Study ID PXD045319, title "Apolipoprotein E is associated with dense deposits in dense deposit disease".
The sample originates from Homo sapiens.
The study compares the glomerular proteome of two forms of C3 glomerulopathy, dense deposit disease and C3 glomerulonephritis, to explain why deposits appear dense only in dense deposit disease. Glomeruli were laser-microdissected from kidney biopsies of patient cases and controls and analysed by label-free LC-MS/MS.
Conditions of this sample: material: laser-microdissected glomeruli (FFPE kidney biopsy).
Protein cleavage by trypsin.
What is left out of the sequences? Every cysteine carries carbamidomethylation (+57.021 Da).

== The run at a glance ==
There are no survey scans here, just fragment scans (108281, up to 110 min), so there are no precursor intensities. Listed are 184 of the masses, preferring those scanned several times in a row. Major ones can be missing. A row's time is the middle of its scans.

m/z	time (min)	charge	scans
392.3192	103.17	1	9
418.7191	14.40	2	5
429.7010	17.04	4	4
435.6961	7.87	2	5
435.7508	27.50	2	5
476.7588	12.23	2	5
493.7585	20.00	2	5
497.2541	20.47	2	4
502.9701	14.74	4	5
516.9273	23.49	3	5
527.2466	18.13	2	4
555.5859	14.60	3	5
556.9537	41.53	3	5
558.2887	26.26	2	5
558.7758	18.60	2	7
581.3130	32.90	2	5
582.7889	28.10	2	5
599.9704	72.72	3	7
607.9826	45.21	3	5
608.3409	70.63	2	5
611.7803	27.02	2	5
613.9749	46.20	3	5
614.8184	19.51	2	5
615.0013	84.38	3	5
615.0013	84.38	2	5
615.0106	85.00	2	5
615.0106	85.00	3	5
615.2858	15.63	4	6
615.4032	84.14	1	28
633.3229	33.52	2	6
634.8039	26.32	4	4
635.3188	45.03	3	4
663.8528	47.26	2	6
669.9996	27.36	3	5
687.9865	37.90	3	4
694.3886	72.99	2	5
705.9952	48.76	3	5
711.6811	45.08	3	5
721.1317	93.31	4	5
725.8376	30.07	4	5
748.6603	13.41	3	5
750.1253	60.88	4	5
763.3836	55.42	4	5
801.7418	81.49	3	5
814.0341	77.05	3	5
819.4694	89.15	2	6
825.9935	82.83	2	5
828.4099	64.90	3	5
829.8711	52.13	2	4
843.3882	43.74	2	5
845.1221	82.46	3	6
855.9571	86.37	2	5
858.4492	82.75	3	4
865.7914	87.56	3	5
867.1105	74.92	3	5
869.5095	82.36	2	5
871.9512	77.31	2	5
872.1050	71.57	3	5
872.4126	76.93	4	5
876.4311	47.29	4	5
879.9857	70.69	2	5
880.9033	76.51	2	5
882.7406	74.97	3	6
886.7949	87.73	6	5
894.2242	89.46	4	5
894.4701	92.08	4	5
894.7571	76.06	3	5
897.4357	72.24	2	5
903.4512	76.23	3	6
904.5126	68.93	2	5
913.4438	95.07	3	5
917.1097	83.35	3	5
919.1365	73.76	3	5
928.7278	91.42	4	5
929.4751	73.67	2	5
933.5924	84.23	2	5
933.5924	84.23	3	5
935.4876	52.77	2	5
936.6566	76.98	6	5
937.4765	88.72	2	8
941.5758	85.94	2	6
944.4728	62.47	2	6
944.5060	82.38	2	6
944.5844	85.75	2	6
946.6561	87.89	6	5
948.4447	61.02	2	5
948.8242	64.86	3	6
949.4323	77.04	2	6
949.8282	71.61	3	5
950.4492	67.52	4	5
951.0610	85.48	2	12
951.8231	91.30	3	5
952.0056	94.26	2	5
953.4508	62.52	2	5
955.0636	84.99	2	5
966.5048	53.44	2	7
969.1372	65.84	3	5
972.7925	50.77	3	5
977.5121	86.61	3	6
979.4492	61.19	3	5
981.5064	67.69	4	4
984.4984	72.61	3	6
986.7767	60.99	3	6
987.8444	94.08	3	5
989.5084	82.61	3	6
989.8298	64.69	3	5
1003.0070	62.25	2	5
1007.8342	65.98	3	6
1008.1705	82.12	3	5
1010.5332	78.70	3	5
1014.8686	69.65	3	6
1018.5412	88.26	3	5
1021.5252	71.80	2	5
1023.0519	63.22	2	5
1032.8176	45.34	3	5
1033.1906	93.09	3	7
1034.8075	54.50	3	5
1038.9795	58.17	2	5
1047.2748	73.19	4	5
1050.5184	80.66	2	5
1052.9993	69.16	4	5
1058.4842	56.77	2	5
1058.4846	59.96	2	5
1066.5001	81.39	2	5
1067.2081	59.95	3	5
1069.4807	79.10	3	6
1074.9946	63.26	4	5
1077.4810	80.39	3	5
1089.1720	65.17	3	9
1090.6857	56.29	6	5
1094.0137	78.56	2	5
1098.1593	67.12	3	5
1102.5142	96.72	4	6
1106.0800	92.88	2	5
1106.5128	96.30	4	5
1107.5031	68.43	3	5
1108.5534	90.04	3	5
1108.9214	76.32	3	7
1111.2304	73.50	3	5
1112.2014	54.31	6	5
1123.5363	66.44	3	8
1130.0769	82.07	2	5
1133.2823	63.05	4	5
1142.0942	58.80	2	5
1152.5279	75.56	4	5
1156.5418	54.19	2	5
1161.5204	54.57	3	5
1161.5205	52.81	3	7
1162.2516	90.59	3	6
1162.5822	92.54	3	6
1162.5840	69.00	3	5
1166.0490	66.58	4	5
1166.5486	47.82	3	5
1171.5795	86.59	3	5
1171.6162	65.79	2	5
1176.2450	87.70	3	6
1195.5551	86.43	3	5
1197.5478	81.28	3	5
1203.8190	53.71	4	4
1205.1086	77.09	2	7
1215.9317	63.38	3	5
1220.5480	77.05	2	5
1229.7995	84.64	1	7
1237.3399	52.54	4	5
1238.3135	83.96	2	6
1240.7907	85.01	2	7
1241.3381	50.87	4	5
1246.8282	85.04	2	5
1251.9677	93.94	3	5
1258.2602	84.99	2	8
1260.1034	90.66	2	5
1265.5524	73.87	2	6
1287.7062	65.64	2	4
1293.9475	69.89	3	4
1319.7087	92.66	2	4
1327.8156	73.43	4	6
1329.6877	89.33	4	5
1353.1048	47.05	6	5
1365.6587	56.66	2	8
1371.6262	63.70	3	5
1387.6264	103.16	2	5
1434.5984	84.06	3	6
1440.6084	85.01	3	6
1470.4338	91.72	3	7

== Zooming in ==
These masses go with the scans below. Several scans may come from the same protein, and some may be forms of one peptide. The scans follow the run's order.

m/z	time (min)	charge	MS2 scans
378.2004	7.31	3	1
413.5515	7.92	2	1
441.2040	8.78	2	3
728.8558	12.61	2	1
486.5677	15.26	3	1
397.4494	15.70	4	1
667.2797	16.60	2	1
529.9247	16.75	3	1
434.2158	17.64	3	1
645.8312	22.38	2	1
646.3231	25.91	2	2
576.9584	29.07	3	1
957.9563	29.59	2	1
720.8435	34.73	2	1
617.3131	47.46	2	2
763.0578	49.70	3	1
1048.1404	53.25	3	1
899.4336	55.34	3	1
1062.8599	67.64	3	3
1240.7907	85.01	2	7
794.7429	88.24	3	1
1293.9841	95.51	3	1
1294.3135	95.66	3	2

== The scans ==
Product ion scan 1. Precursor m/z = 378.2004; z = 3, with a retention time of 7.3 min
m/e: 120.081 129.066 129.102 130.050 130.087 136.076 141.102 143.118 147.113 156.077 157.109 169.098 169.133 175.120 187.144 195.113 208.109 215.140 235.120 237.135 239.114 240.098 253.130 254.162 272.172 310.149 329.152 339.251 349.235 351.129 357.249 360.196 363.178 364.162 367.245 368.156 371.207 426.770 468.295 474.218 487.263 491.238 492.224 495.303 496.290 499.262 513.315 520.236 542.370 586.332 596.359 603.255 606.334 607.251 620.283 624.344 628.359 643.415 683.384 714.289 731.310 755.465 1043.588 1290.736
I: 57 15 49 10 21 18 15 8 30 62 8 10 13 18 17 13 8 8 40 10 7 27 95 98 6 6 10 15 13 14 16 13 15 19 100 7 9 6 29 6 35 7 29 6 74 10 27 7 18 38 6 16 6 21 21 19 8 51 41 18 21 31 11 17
ID: RPLEQQQPH
Match confidence: high, 99%
Annotation: 367.245 (b3) | 254.162 (b2) | 253.130 (y2) | 496.290 (b4) | 156.077 (y1) | 235.120 (y2-H2O) | 492.224 (y4-NH3) | 468.295 (a4) | 620.283 (y5-NH3) | 624.344 (b5) | 364.162 (y3-NH3) | 175.120 (b3-H2O++) | 339.251 (a3) | 363.178 (y3-H2O) | 349.235 (b3-H2O) | 237.135 (b2-NH3) | 491.238 (y4-H2O) | 606.334 (b5-H2O)

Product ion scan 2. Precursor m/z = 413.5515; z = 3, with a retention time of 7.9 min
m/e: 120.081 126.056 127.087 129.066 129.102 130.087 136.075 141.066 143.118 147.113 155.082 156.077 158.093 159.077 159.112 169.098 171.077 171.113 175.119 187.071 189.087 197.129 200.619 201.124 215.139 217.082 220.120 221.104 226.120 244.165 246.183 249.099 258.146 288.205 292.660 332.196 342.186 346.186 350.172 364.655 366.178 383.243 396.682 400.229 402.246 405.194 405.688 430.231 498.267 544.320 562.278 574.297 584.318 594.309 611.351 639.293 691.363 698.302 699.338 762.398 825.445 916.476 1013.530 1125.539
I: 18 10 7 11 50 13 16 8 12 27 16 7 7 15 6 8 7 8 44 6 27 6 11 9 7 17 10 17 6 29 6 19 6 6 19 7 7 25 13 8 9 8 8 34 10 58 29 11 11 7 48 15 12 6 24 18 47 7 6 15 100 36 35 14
ID: GAPPGPAPGHPQR
Match confidence: high, 99%
Annotation: 691.363 (y6) | 175.119 (y1) | 916.476 (y9) | 1013.530 (y10) | 400.229 (y3) | 346.186 (y6++) | 762.398 (y7) | 430.231 (y8++) | 129.066 (b2) | 200.619 (y3++) | 158.093 (y1-NH3) | 594.309 (y5) | 226.120 (b3)

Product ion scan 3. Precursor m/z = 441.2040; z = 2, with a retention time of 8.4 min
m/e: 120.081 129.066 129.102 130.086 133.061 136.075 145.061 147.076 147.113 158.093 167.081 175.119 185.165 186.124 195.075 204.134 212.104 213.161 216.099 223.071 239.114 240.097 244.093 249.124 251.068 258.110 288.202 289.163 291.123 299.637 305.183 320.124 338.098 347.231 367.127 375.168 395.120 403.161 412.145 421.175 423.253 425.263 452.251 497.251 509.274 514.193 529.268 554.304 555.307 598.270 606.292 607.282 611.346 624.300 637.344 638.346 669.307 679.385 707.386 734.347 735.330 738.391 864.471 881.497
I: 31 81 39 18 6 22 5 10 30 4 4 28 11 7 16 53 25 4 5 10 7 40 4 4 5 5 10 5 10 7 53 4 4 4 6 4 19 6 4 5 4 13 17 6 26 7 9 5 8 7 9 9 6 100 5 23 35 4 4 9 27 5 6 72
ID: EQDGFTGK
Match confidence: high, 99%
Annotation: 624.300 (y6) | 305.183 (y3) | 204.134 (y2) | 240.097 (b2-H2O) | 129.102 (y1-H2O) | 120.081 (imm F) | 147.113 (y1) | 735.330 (y7-NH3) | 509.274 (y5) | 130.086 (y1-NH3) | 452.251 (y4) | 734.347 (y7-H2O) | 606.292 (y6-H2O) | 186.124 (y2-H2O) | 421.175 (internal DGFT) | 258.110 (b2) | 216.099 (internal QD-CO) | 244.093 (internal QD) | 249.124 (internal FT) | 320.124 (internal DGF) | 412.145 (b4-H2O)

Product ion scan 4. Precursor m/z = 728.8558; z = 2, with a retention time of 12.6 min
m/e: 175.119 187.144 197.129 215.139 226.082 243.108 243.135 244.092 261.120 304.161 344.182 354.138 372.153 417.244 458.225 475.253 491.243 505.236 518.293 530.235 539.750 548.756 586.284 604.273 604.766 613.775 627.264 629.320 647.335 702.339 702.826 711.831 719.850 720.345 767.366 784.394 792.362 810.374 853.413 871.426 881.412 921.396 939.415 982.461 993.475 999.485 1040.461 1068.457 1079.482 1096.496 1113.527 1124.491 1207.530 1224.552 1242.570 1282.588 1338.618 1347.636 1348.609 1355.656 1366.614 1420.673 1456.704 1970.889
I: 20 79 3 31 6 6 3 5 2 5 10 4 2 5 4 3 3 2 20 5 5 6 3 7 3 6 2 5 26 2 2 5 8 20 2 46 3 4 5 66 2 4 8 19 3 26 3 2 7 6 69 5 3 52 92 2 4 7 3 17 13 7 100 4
ID: TLENQSHETLER
Match confidence: high, 99%
Annotation: 1456.704 (precursor) | 1242.570 (y10) | 187.144 (a2) | 1113.527 (y9) | 871.426 (y7) | 1224.552 (y10-H2O) | 784.394 (y6) | 215.139 (b2) | 647.335 (y5) | 999.485 (y8) | 720.345 (precursor-NH3++) | 175.119 (y1) | 518.293 (y4) | 982.461 (y8-NH3) | 1355.656 (y11) | 344.182 (b3) | 719.850 (precursor-H2O++) | 939.415 (b8) | 548.756 (y9-NH3++) | 226.082 (internal EN-H2O) | 243.108 (internal NQ) | 1096.496 (y9-NH3) | 244.092 (internal EN) | 417.244 (y3) | 304.161 (y2) | 853.413 (y7-H2O) | 629.320 (y5-H2O) | 1338.618 (y11-NH3) | 810.374 (b7) | 458.225 (b4) | 354.138 (internal SHE) | 792.362 (b7-H2O) | 1040.461 (b9) | 491.243 (y8-H2O++) | 197.129 (b2-H2O) | 586.284 (b5) | 243.135 (internal LE) | 372.153 (internal ENQ) | 767.366 (y6-NH3) | 1282.588 (b11)

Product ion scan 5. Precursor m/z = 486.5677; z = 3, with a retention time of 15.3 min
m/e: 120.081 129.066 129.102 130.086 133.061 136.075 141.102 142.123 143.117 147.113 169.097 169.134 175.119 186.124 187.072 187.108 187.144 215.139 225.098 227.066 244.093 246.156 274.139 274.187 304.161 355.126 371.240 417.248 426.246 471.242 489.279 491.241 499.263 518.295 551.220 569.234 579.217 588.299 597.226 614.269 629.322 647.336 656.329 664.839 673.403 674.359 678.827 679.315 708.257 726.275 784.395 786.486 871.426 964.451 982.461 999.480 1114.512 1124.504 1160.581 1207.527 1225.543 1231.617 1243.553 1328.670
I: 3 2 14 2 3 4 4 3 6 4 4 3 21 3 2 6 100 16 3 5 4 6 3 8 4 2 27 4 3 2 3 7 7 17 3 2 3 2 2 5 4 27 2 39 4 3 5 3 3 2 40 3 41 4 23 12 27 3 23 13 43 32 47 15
Against scan 4, this peptide measures about 0.98 Da heavier. The peaks in common include scan 4's y1, y2, y3, y4, y5, y6, y7 and y8. Moved by the same mass: scan 4's y9 to 1114.512, y10 to 1243.553.
ID: TLEN(+0.98)QSHETLER
Match confidence: high, 98%
Annotation: 187.144 (a2) | 1243.553 (y10) | 1225.543 (y10-H2O) | 871.426 (y7) | 784.395 (y6) | 647.336 (y5) | 1114.512 (y9) | 982.461 (y8-NH3) | 175.119 (y1) | 518.295 (y4) | 215.139 (b2) | 999.480 (y8) | 491.241 (y8-H2O++) | 678.827 (y11++) | 417.248 (y3) | 244.093 (internal N(+0.98)Q) | 304.161 (y2) | 629.322 (y5-H2O) | 225.098 (internal SH)

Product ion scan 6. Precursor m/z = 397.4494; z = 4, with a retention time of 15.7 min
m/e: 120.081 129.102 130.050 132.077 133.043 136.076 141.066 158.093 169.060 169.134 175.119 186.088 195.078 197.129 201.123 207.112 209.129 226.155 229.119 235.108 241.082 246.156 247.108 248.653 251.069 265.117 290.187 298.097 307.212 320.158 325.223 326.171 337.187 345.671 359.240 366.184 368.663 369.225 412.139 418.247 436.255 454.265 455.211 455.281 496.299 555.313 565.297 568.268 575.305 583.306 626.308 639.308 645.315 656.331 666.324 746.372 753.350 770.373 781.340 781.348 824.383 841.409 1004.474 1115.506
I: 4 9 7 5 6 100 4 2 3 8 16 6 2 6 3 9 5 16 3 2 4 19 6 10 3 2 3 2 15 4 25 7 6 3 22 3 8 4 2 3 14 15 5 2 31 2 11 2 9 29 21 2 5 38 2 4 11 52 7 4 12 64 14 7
ID: KPVEEYANCHLAR
Match confidence: high, 99%
Annotation: 136.076 (imm Y) | 841.409 (y7) | 770.373 (y6) | 656.331 (y5) | 496.299 (y4) | 583.306 (b5) | 325.223 (b3) | 359.240 (y3) | 246.156 (y2) | 175.119 (y1) | 226.155 (b2) | 307.212 (b3-H2O) | 454.265 (b4) | 1004.474 (y8) | 436.255 (b4-H2O) | 824.383 (y7-NH3) | 565.297 (b5-H2O) | 753.350 (y6-NH3) | 248.653 (y4++) | 207.112 (internal YA-CO) | 169.134 (internal PV-CO) | 326.171 (internal PVE) | 1115.506 (y9-H2O) | 133.043 (imm C(cam)) | 197.129 (internal PV) | 186.088 (internal AN) | 209.129 (b2-NH3) | 455.211 (internal PVEE) | 320.158 (y5-NH3++) | 746.372 (b6) | 229.119 (internal VE) | 201.123 (internal VE-CO) | 298.097 (internal CH) | 158.093 (y1-NH3) | 235.108 (internal YA) | 639.308 (y5-NH3) | 412.139 (internal NCH) | 555.313 (a5)

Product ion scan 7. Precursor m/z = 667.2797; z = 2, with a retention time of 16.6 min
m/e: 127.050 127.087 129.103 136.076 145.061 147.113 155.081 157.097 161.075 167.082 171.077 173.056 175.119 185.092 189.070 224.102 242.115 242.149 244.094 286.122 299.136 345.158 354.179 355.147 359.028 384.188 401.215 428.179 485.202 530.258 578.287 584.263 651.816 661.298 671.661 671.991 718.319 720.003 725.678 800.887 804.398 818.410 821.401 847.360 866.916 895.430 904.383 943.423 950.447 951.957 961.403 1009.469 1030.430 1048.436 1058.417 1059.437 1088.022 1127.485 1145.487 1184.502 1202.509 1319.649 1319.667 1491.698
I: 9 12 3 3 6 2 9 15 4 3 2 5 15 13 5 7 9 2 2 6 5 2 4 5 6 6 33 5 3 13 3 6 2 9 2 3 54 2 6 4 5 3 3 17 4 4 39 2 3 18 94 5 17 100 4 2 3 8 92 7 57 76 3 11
ID: MGPSGGEGMEPER
Match confidence: high, 99%
Annotation: 1048.436 (y10) | 961.403 (y9) | 1145.487 (y11) | 1202.509 (y12) | 718.319 (y6) | 904.383 (y8) | 401.215 (y3) | 847.360 (y7) | 1030.430 (y10-H2O) | 175.119 (y1) | 157.097 (internal PS-CO) | 530.258 (y4) | 185.092 (internal PS) | 127.087 (internal GP-CO) | 242.115 (internal GPS) | 155.081 (internal GP) | 661.298 (y5) | 127.050 (internal SG-H2O) | 1127.485 (y11-H2O) | 1184.502 (y12-H2O) | 224.102 (internal GPS-H2O) | 286.122 (b3) | 145.061 (internal SG) | 384.188 (y3-NH3) | 355.147 (b4-H2O) | 428.179 (internal PSGGE) | 189.070 (b2) | 299.136 (internal GPSG) | 161.075 (a2) | 167.082 (internal PS-H2O) | 485.202 (internal PSGGEG) | 244.094 (internal GGE)

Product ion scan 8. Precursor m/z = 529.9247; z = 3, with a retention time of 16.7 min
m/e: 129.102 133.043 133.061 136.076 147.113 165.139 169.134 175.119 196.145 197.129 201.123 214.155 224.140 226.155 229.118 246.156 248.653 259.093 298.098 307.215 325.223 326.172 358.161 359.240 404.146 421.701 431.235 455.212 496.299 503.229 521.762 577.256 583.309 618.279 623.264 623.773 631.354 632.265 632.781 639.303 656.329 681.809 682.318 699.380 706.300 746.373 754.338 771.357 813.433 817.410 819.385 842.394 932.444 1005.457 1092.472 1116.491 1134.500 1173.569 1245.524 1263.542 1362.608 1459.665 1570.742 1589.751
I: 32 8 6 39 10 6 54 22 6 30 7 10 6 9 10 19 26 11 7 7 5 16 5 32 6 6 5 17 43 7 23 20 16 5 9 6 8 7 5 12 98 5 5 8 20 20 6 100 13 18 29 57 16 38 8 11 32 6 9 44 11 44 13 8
Against scan 6, this peptide measures about 0.98 Da heavier. The peaks in common include that scan's b5, b6, y1, y2, y3, y4, y4++ and y5. Shifted by that mass: that scan's y6 to 771.357, y7 to 842.394, y8 to 1005.457.
ID: KPVEEYAN(+0.98)CHLAR
Match confidence: high, 99%
Annotation: 771.357 (y6) | 656.329 (y5) | 842.394 (y7) | 169.134 (internal PV-CO) | 1263.542 (y10) | 1459.665 (y12) | 496.299 (y4) | 136.076 (imm Y) | 1005.457 (y8) | 359.240 (y3) | 1134.500 (y9) | 197.129 (internal PV) | 248.653 (y4++) | 175.119 (y1) | 746.373 (b6) | 246.156 (y2) | 817.410 (b7) | 455.212 (internal PVEE) | 583.309 (b5) | 326.172 (internal PVE) | 932.444 (b8) | 639.303 (y5-NH3) | 259.093 (internal EE) | 1362.608 (y11) | 1116.491 (y9-H2O) | 229.118 (internal VE) | 226.155 (b2) | 623.264 (y10-H2O++) | 1245.524 (y10-H2O) | 133.043 (imm C(cam)) | 1092.472 (b9) | 307.215 (b3-H2O) | 503.229 (y8++) | 201.123 (internal VE-CO) | 298.098 (internal CH) | 421.701 (y7++) | 325.223 (b3) | 618.279 (internal PVEEY) | 358.161 (internal VEE) | 682.318 (y11++ isotope) | 681.809 (y11++)

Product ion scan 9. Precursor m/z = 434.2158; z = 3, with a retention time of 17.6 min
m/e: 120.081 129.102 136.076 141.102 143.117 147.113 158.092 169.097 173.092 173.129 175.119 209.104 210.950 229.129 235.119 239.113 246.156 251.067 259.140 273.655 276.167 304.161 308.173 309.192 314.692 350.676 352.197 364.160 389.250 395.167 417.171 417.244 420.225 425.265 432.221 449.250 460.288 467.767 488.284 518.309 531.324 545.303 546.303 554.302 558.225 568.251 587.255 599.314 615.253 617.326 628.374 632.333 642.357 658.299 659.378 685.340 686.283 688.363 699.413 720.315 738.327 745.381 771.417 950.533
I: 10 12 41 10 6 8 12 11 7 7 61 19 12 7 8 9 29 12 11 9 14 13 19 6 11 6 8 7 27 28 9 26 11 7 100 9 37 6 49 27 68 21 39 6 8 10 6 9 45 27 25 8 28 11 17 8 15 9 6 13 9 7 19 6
ID: VAHMETSLGQ(+0.98)AR
Match confidence: high, 98%
Annotation: 432.221 (y4) | 175.119 (y1) | 246.156 (y2) | 545.303 (y5) | 308.173 (b3) | 158.092 (y1-NH3) | 568.251 (b5) | 738.327 (b7-H2O) | 632.333 (y6) | 229.129 (y2-NH3) | 143.117 (a2)

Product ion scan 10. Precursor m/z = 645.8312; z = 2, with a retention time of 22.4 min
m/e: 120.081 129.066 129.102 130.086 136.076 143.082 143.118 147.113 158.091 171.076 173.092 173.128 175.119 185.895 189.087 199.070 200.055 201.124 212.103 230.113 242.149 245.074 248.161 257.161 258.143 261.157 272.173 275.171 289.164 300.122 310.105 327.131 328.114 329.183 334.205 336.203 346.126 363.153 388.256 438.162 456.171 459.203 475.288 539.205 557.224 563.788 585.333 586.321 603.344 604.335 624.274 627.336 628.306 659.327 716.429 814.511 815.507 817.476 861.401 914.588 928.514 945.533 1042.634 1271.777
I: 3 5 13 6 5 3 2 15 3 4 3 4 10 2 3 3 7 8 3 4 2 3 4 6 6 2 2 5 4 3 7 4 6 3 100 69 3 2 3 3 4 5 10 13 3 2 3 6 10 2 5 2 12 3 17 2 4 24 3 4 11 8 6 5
ID: EDTQTLQSLQK
Match confidence: high, 99%
Annotation: 817.476 (y7) | 716.429 (y6) | 147.113 (y1) | 129.102 (y1-H2O) | 928.514 (y8-NH3) | 603.344 (y5) | 475.288 (y4) | 945.533 (y8) | 257.161 (y2-H2O) | 130.086 (y1-NH3) | 586.321 (y5-NH3) | 258.143 (y2-NH3) | 328.114 (b3-H2O) | 275.171 (y2) | 456.171 (b4-H2O) | 388.256 (y3) | 557.224 (b5-H2O) | 346.126 (b3) | 585.333 (y5-H2O) | 329.183 (internal LQS) | 245.074 (b2)

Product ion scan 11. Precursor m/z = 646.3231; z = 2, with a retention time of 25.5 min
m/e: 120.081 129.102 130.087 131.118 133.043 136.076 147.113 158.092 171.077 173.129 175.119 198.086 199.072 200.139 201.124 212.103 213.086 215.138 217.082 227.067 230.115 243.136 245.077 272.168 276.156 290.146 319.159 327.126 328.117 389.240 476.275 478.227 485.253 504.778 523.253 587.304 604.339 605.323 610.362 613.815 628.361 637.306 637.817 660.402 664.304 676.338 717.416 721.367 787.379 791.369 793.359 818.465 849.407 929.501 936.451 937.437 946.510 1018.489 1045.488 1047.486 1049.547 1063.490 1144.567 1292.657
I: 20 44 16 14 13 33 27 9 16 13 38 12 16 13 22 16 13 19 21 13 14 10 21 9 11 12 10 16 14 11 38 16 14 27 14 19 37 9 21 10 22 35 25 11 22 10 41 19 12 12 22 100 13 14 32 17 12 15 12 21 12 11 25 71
Relative to scan 10, this peptide measures about 0.98 Da heavier. Shared peaks include that scan's b2 and y1. Shifted by that mass: scan 10's y2 to 276.156, y3 to 389.240, y4 to 476.275, y5 to 604.339, y6 to 717.416.
ID: EDTQTLQSLQ(+0.98)K
Match confidence: high, 99%
Annotation: 818.465 (y7) | 129.102 (y1-H2O) | 717.416 (y6) | 476.275 (y4) | 604.339 (y5) | 147.113 (y1) | 637.817 (precursor-NH3++) | 217.082 (a2) | 245.077 (b2) | 587.304 (y5-NH3) | 130.087 (y1-NH3) | 328.117 (b3-H2O) | 929.501 (y8-NH3) | 227.067 (b2-H2O) | 946.510 (y8) | 389.240 (y3) | 276.156 (y2)

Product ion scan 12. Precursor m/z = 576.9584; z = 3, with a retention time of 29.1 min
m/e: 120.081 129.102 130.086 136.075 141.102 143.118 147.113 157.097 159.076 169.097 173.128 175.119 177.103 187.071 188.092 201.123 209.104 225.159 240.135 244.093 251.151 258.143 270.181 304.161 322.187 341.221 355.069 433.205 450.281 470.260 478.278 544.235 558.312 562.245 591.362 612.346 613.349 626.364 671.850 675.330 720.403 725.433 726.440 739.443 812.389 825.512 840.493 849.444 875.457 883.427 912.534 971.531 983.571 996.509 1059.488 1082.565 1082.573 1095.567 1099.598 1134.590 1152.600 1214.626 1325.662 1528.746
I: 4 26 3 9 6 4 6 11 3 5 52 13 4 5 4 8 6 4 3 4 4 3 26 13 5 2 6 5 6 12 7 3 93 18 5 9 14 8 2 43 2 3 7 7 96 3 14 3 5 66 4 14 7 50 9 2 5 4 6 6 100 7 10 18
ID: SLGEQDQMTLRPPEK
Match confidence: high, 99%
Annotation: 173.128 (a2) | 129.102 (y1-H2O) | 1528.746 (y13) | 840.493 (y7) | 971.531 (y8) | 470.260 (y4) | 1325.662 (y11-NH3) | 201.123 (b2) | 626.364 (y5) | 739.443 (y6) | 1214.626 (y10) | 147.113 (y1) | 1099.598 (y9) | 130.086 (y1-NH3) | 240.135 (b3-H2O) | 258.143 (b3) | 671.850 (y11++) | 1082.565 (y9-NH3)

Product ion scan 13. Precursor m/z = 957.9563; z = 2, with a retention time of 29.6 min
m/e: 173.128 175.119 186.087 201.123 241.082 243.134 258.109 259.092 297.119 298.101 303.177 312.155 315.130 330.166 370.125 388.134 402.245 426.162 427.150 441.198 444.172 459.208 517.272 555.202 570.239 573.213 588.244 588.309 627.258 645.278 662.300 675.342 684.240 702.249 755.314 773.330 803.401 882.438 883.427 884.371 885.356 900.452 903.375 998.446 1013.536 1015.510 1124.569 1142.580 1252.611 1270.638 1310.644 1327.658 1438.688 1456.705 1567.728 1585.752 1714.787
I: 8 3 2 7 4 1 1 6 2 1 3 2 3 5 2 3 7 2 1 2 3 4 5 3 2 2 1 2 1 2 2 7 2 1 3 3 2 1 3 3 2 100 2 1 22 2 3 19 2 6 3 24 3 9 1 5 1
ID: SLEEEGQELPQSADVQR
Match confidence: high, 99%
Annotation: 900.452 (y8) | 1327.658 (y12) | 1013.536 (y9) | 1142.580 (y10) | 1456.705 (y13) | 173.128 (a2) | 675.342 (y6) | 201.123 (b2) | 402.245 (y3) | 1270.638 (y11) | 259.092 (internal EE) | 330.166 (b3) | 517.272 (y4) | 1585.752 (y14) | 459.208 (b4) | 241.082 (internal EE-H2O) | 175.119 (y1) | 1310.644 (y12-NH3) | 315.130 (internal EGQ) | 303.177 (y2) | 444.172 (internal EEGQ) | 773.330 (b7) | 1124.569 (y10-H2O) | 388.134 (internal EEE) | 884.371 (b8-H2O) | 1438.688 (y13-H2O) | 755.314 (b7-H2O) | 883.427 (y8-NH3) | 803.401 (y7) | 570.239 (b5-H2O) | 588.309 (y5) | 186.087 (internal GQ) | 441.198 (b4-H2O) | 370.125 (internal EEE-H2O) | 312.155 (b3-H2O) | 645.278 (b6) | 297.119 (internal EGQ-H2O) | 1714.787 (y15) | 1567.728 (y14-H2O) | 243.134 (internal LE) | 258.109 (internal QE) | 882.438 (y8-H2O) | 627.258 (b6-H2O)

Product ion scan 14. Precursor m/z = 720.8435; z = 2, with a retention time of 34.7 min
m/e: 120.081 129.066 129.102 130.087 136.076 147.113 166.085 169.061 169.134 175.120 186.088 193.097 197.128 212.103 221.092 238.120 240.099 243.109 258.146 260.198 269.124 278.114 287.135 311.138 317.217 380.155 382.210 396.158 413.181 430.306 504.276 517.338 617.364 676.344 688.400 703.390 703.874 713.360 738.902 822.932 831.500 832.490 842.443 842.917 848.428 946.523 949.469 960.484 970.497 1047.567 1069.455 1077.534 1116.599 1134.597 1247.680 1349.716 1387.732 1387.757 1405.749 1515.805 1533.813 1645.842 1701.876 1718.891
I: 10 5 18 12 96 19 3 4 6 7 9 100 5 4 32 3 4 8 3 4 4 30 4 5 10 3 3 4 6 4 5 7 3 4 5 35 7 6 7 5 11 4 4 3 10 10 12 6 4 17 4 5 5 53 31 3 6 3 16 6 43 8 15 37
ID: FSEQTCALSLER
Match confidence: fairly high, 90%
Annotation: 949.469 (y8) | 848.428 (y7) | 120.081 (imm F) | 175.120 (y1) | 504.276 (y4) | 688.400 (y6) | 1077.534 (y9) | 287.135 (y2-NH3) | 617.364 (y5)
Another precursor seems to contribute: GYGYGQGAGTLSTDKGESLGIK, 3+, precursor 720.36. Ions: 147.113 (y1) | 221.092 (b2) | 260.198 (y2) | 278.114 (b3) | 317.217 (y3) | 517.338 (y5) | 946.523 (y9) | 1047.567 (y10) | 1134.597 (y11) | 1247.680 (y12) | 1405.749 (y14) | 1533.813 (y16) | 1718.891 (y18)

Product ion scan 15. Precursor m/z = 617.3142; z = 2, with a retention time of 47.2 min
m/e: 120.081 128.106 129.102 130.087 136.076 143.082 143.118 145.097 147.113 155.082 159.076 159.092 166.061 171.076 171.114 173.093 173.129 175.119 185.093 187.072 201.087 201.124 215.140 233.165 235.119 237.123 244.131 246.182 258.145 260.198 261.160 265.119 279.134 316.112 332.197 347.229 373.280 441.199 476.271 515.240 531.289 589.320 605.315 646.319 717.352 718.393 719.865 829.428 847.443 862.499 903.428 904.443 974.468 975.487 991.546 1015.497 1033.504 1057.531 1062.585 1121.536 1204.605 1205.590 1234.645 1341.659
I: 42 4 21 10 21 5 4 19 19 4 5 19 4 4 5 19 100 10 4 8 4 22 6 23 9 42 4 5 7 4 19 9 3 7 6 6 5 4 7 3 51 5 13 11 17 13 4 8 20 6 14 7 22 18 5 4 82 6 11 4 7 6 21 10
ID: SLGEEIQ(+0.98)ESLK
Match confidence: high, 99%
Annotation: 173.129 (a2) | 1033.504 (y9) | 201.124 (b2) | 129.102 (y1-H2O) | 847.443 (y7) | 147.113 (y1) | 605.315 (y5) | 718.393 (y6) | 130.087 (y1-NH3) | 829.428 (y7-H2O) | 258.145 (b3) | 316.112 (internal GEE) | 476.271 (y4) | 347.229 (y3) | 260.198 (y2) | 1015.497 (y9-H2O)

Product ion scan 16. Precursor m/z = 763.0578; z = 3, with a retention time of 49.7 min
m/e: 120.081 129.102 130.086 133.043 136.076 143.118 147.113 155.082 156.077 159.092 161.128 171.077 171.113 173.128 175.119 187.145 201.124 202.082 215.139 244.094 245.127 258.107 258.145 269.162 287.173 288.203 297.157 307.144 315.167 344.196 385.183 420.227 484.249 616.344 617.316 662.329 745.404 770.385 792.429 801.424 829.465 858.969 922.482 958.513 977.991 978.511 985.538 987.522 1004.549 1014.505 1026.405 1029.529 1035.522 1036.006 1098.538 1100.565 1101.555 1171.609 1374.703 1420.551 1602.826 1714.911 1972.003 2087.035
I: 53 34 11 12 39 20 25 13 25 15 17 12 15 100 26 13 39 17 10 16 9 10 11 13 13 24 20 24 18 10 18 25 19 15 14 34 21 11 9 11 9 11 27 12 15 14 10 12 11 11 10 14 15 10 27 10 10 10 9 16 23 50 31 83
ID: SLDQEIARPLENENQE(+14.02)FLK
Match confidence: medium, 80%
Next best: another sequence or form (very low, 20%)
Annotation: 173.128 (a2) | 2087.035 (y17) | 120.081 (imm F) | 1714.911 (y14) | 201.124 (b2) | 129.102 (y1-H2O) | 1972.003 (y16) | 922.482 (y15++) | 147.113 (y1) | 1035.522 (y8) | 977.991 (y16-NH3++) | 1014.505 (b17++) | 130.086 (y1-NH3) | 801.424 (y13++) | 1100.565 (y18++) | 1374.703 (y11) | 792.429 (y6)

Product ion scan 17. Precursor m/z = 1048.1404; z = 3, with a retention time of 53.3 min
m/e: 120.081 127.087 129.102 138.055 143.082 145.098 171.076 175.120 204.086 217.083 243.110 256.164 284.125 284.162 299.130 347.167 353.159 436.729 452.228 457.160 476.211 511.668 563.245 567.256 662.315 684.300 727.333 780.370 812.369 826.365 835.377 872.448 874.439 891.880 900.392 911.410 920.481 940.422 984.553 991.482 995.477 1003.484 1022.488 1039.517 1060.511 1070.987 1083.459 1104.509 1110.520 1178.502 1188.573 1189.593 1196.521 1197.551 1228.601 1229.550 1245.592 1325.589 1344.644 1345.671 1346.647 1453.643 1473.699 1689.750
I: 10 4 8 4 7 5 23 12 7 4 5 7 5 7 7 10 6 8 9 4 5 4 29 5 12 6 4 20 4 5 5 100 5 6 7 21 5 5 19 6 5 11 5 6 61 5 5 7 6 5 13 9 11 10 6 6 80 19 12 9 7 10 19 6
ID: SQHVN(+0.98)GGVMN(+0.98)GLEQSEEVGQGMPLVSEGDR
Match confidence: high, 98%
Annotation: 872.448 (y8) | 1245.592 (y12) | 1060.511 (y10) | 563.245 (y5) | 911.410 (b9) | 780.370 (b8) | 1325.589 (b13) | 1473.699 (y14) | 1188.573 (y11) | 1344.644 (y13) | 175.120 (y1) | 662.315 (y6) | 1196.521 (b12) | 1003.484 (y9) | 1453.643 (b14) | 347.167 (y3) | 452.228 (b4) | 436.729 (y8++) | 1689.750 (y16) | 353.159 (b3) | 826.365 (b16-H2O++) | 284.125 (b5++) | 567.256 (b5) | 1083.459 (b11) | 940.422 (b18-H2O++) | 243.110 (internal GQG) | 476.211 (y4) | 727.333 (b14++) | 217.083 (internal SE)

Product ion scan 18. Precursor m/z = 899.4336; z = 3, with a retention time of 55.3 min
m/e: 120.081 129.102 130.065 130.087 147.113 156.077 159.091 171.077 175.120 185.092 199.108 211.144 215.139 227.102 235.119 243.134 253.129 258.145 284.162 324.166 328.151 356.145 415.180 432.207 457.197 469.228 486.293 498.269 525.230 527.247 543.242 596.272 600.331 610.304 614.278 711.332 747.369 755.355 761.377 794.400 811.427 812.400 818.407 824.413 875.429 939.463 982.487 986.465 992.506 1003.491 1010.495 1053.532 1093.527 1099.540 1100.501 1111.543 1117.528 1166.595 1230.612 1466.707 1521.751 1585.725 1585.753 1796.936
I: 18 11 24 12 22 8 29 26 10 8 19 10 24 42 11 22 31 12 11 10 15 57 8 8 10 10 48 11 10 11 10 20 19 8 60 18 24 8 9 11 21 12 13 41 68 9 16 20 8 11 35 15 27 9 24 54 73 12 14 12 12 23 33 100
ID: SPETQAPLWTPEEINQGAM(+15.99)NPLEK
Match confidence: high, 99%
Annotation: 1117.528 (y10) | 875.429 (y8) | 614.278 (b6) | 356.145 (internal PEE) | 1111.543 (b10) | 486.293 (y4) | 227.102 (internal PE) | 824.413 (b8) | 1010.495 (b9) | 1585.753 (y14) | 159.091 (imm W) | 1093.527 (b10-H2O) | 747.369 (y6) | 1100.501 (y10-NH3) | 215.139 (internal EI-CO) | 243.134 (internal EI) | 147.113 (y1) | 811.427 (y8-CH4SO) | 986.465 (y9-NH3) | 596.272 (b6-H2O) | 600.331 (y5) | 199.108 (internal TP) | 711.332 (b7) | 1053.532 (y10-CH4SO) | 328.151 (internal PET) | 1230.612 (y11) | 818.407 (y7) | 1521.751 (y14-CH4SO) | 130.087 (y1-NH3) | 258.145 (y2-H2O) | 129.102 (y1-H2O) | 498.269 (internal PLWT) | 527.247 (internal PETQA) | 1003.491 (y9) | 543.242 (b5) | 469.228 (internal PEEI) | 211.144 (internal PL) | 525.230 (b5-H2O) | 415.180 (b4) | 185.092 (b2)

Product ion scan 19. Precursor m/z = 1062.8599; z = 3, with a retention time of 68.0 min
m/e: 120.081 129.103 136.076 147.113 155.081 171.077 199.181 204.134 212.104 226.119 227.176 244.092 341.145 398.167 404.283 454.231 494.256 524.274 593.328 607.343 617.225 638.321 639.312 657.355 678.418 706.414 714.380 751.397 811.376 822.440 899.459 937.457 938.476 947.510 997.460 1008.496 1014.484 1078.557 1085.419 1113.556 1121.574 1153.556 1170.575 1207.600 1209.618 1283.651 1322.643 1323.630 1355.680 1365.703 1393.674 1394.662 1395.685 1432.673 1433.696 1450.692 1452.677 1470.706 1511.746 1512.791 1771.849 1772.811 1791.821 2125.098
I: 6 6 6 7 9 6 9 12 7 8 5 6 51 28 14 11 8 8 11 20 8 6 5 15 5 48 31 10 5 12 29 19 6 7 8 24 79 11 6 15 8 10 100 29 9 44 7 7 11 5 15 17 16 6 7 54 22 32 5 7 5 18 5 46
ID: VPGPLEIPSGMEDAGPGADIIGVN(+0.98)GQGPNLEGK
Match confidence: high, 98%
Annotation: 1170.575 (y12) | 1014.484 (y10) | 1450.692 (b15) | 341.145 (internal DAGP) | 706.414 (b7) | 1283.651 (y13) | 714.380 (y7) | 899.459 (y9) | 1207.600 (b12) | 607.343 (internal PGPLEI) | 1772.811 (b19-H2O) | 657.355 (y6) | 1393.674 (b14) | 1113.556 (y11) | 204.134 (y2) | 593.328 (b6) | 1078.557 (b11) | 454.231 (internal PNLE) | 1153.556 (y12-NH3) | 199.181 (internal II-CO) | 155.081 (internal PG) | 997.460 (y10-NH3) | 617.225 (internal PSGMED) | 226.119 (internal AGP) | 947.510 (b10) | 147.113 (y1) | 1322.643 (b13) | 212.104 (internal PN) | 244.092 (internal DAG) | 129.103 (y1-H2O) | 1432.673 (b15-H2O) | 678.418 (a7) | 227.176 (internal II) | 1511.746 (y15)

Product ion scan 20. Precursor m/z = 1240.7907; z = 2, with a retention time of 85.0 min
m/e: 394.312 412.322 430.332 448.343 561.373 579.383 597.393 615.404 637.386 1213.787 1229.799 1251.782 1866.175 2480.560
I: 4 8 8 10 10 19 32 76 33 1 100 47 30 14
ID: no peptide assigned

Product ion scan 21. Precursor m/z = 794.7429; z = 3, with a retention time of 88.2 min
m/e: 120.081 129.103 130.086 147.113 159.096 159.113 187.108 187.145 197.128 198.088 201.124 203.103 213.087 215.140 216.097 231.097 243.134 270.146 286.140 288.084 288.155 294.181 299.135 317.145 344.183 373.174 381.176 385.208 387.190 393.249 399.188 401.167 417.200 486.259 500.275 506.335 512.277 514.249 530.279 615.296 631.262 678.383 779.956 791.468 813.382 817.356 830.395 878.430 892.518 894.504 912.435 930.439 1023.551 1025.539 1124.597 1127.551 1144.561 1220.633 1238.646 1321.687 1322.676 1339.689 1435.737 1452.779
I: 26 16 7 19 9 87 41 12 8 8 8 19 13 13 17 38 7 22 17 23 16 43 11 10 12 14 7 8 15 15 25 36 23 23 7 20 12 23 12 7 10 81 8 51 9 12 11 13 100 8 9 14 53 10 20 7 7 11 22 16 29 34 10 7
ID: SVTELN(+0.98)GDIITNTMTLGDIVFK
Match confidence: fairly high, 95%
Annotation: 892.518 (y8) | 159.113 (a2) | 678.383 (y6) | 1023.551 (y9) | 791.468 (y7) | 294.181 (y2) | 187.108 (b2) | 231.097 (internal TE) | 401.167 (internal LN(+0.98)GD) | 1339.689 (y12) | 1322.676 (y12-NH3) | 120.081 (imm F) | 399.188 (b4-H2O) | 417.200 (b4) | 288.084 (internal N(+0.98)GD) | 270.146 (b3-H2O) | 1238.646 (y11) | 506.335 (y4) | 1124.597 (y10) | 203.103 (internal TE-CO) | 147.113 (y1) | 286.140 (internal LN(+0.98)G) | 216.097 (internal TN) | 288.155 (b3) | 1321.687 (y12-H2O) | 129.103 (y1-H2O) | 393.249 (y3) | 387.190 (internal TLGD) | 930.439 (b9) | 215.140 (internal IT) | 213.087 (internal TE-H2O) | 530.279 (b5) | 344.183 (internal TEL) | 817.356 (b8) | 187.145 (internal IT-CO) | 512.277 (y9++) | 1220.633 (y11-H2O) | 299.135 (internal TNT-H2O) | 1435.737 (y13-NH3) | 317.145 (internal TNT) | 912.435 (b9-H2O) | 385.208 (internal GDIV) | 201.124 (internal VT) | 197.128 (y3++) | 198.088 (internal TN-H2O) | 1452.779 (y13) | 243.134 (internal EL) | 1144.561 (b11) | 130.086 (y1-NH3) | 1127.551 (b11-NH3)

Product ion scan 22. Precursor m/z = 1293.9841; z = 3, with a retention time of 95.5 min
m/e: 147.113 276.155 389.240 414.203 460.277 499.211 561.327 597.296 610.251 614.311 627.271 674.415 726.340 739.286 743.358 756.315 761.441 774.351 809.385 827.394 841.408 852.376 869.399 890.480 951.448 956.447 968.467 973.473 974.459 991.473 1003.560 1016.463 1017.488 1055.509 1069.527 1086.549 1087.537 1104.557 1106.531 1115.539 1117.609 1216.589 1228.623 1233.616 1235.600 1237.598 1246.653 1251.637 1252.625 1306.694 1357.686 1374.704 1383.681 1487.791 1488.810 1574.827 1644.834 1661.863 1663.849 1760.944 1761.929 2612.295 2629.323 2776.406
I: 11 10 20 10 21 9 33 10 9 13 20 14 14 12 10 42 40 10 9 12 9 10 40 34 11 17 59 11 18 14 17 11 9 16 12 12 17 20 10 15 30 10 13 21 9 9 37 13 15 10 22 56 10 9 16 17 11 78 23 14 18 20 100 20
ID: SLEGNLETFLFPGTENQELVSSLQENLESLTALEK
Match confidence: high, 99%
Annotation: 2629.323 (y24) | 1661.863 (y15) | 1374.704 (y12) | 761.441 (y7) | 1246.653 (y11) | 890.480 (y8) | 561.327 (y5) | 1117.609 (y10) | 1357.686 (y12-NH3) | 1233.616 (b11-H2O) | 460.277 (y4) | 2776.406 (y25) | 627.271 (internal PGTENQ) | 1104.557 (b10) | 389.240 (y3) | 2612.295 (y24-NH3) | 974.459 (b9-NH3) | 1003.560 (y9) | 1574.827 (y14) | 1087.537 (b10-NH3) | 726.340 (b7-NH3) | 674.415 (y6) | 991.473 (b9) | 1760.944 (y16) | 614.311 (b6) | 1251.637 (b11) | 1086.549 (b10-H2O) | 1644.834 (y15-NH3) | 147.113 (y1) | 973.473 (b9-H2O) | 276.155 (y2) | 743.358 (b7) | 1487.791 (y13)

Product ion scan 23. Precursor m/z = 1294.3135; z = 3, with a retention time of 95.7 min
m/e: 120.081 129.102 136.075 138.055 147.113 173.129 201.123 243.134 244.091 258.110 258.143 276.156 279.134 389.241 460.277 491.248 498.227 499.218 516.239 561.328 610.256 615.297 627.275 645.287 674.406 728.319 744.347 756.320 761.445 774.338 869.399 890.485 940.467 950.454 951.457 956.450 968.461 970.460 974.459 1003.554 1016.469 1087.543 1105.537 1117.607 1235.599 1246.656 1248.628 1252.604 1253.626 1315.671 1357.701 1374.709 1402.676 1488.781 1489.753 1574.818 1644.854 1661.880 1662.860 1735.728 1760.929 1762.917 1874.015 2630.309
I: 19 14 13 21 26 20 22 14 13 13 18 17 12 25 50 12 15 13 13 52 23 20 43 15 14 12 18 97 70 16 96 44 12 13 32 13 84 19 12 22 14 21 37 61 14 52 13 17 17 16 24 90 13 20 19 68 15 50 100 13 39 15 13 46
Relative to scan 22, this peptide measures about 0.99 Da heavier. The peaks in common include scan 22's y8, y9, y10, y11, y12, y14, y15 and y16. Shifted by that mass: scan 22's b6 to 615.297, b7 to 744.347, b10 to 1105.537, b11 to 1252.604.
ID: SLEGN(+0.98)LETFLFPGTENQELVSSLQENLESLTALEK
Match confidence: fairly high, 90%
Annotation: 1374.709 (y12) | 761.445 (y7) | 1574.818 (y14) | 1117.607 (y10) | 561.328 (y5) | 1246.656 (y11) | 460.277 (y4) | 1661.880 (y15) | 890.485 (y8) | 627.275 (internal PGTENQ) | 1760.929 (y16) | 1105.537 (b10) | 147.113 (y1) | 389.241 (y3) | 1357.701 (y12-NH3) | 1003.554 (y9) | 201.123 (b2) | 1087.543 (b10-H2O) | 173.129 (a2) | 615.297 (b6) | 120.081 (imm F) | 744.347 (b7) | 258.143 (y2-H2O) | 1252.604 (b11) | 276.156 (y2) | 1644.854 (y15-NH3) | 129.102 (y1-H2O) | 1235.599 (b11-NH3) | 243.134 (internal LE) | 674.406 (y6) | 258.110 (internal QE) | 499.218 (internal PGTEN) | 244.091 (internal EN) | 1874.015 (y17) | 974.459 (b9-H2O) | 491.248 (internal LETF)

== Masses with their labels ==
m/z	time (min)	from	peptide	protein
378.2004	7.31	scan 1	RPLEQQQPH	LASP1
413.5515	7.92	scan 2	GAPPGPAPGHPQR	BTNL9
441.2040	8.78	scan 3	EQDGFTGK	NES
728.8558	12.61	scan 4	TLENQSHETLER	NES
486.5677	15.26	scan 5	TLEN(+0.98)QSHETLER	NES
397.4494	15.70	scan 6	KPVEEYANCHLAR	TF
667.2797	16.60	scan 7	MGPSGGEGMEPER	LASP1
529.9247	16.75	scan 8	KPVEEYAN(+0.98)CHLAR	TF
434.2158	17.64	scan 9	VAHMETSLGQ(+0.98)AR	NES
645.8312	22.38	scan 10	EDTQTLQSLQK	NES
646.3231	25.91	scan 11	EDTQTLQSLQ(+0.98)K	NES
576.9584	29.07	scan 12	SLGEQDQMTLRPPEK	NES
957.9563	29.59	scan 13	SLEEEGQELPQSADVQR	NES
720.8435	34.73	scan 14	FSEQTCALSLER	BTNL9
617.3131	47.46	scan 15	SLGEEIQ(+0.98)ESLK	NES
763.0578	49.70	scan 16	SLDQEIARPLENENQE(+14.02)FLK (uncertain)	NES, if the peptide is right
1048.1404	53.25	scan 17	SQHVN(+0.98)GGVMN(+0.98)GLEQSEEVGQGMPLVSEGDR	NES
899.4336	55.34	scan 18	SPETQAPLWTPEEINQGAM(+15.99)NPLEK	NES
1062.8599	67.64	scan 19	VPGPLEIPSGMEDAGPGADIIGVN(+0.98)GQGPNLEGK	NES
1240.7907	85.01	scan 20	unassigned	-
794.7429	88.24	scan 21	SVTELN(+0.98)GDIITNTMTLGDIVFK	FABP1 (or a close relative)
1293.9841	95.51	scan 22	SLEGNLETFLFPGTENQELVSSLQENLESLTALEK	NES
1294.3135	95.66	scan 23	SLEGN(+0.98)LETFLFPGTENQELVSSLQENLESLTALEK	NES

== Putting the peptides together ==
- Scans 1 and 7: 2 peptides of LIM and SH3 domain protein 1 (LASP1, Q14847). These scans cover residues 131-143 and 154-162 of its 261 residues.
- Scans 2 and 14: 2 peptides of Butyrophilin-like protein 9 (BTNL9, Q6UXG8). These scans cover residues 354-378 of its 535 residues.
- Scans 3, 4, 5, 9, 10, 11, 12, 13, 15, 17, 18, 19, 22 and 23: 11 peptides of Nestin (NES, P48681). These scans cover residues 197-208, 548-570, 620-630, 638-672, 768-782, 842-865, 934-950, 984-991 and 1513-1575 of its 1621 residues. Scan 16 may belong here too.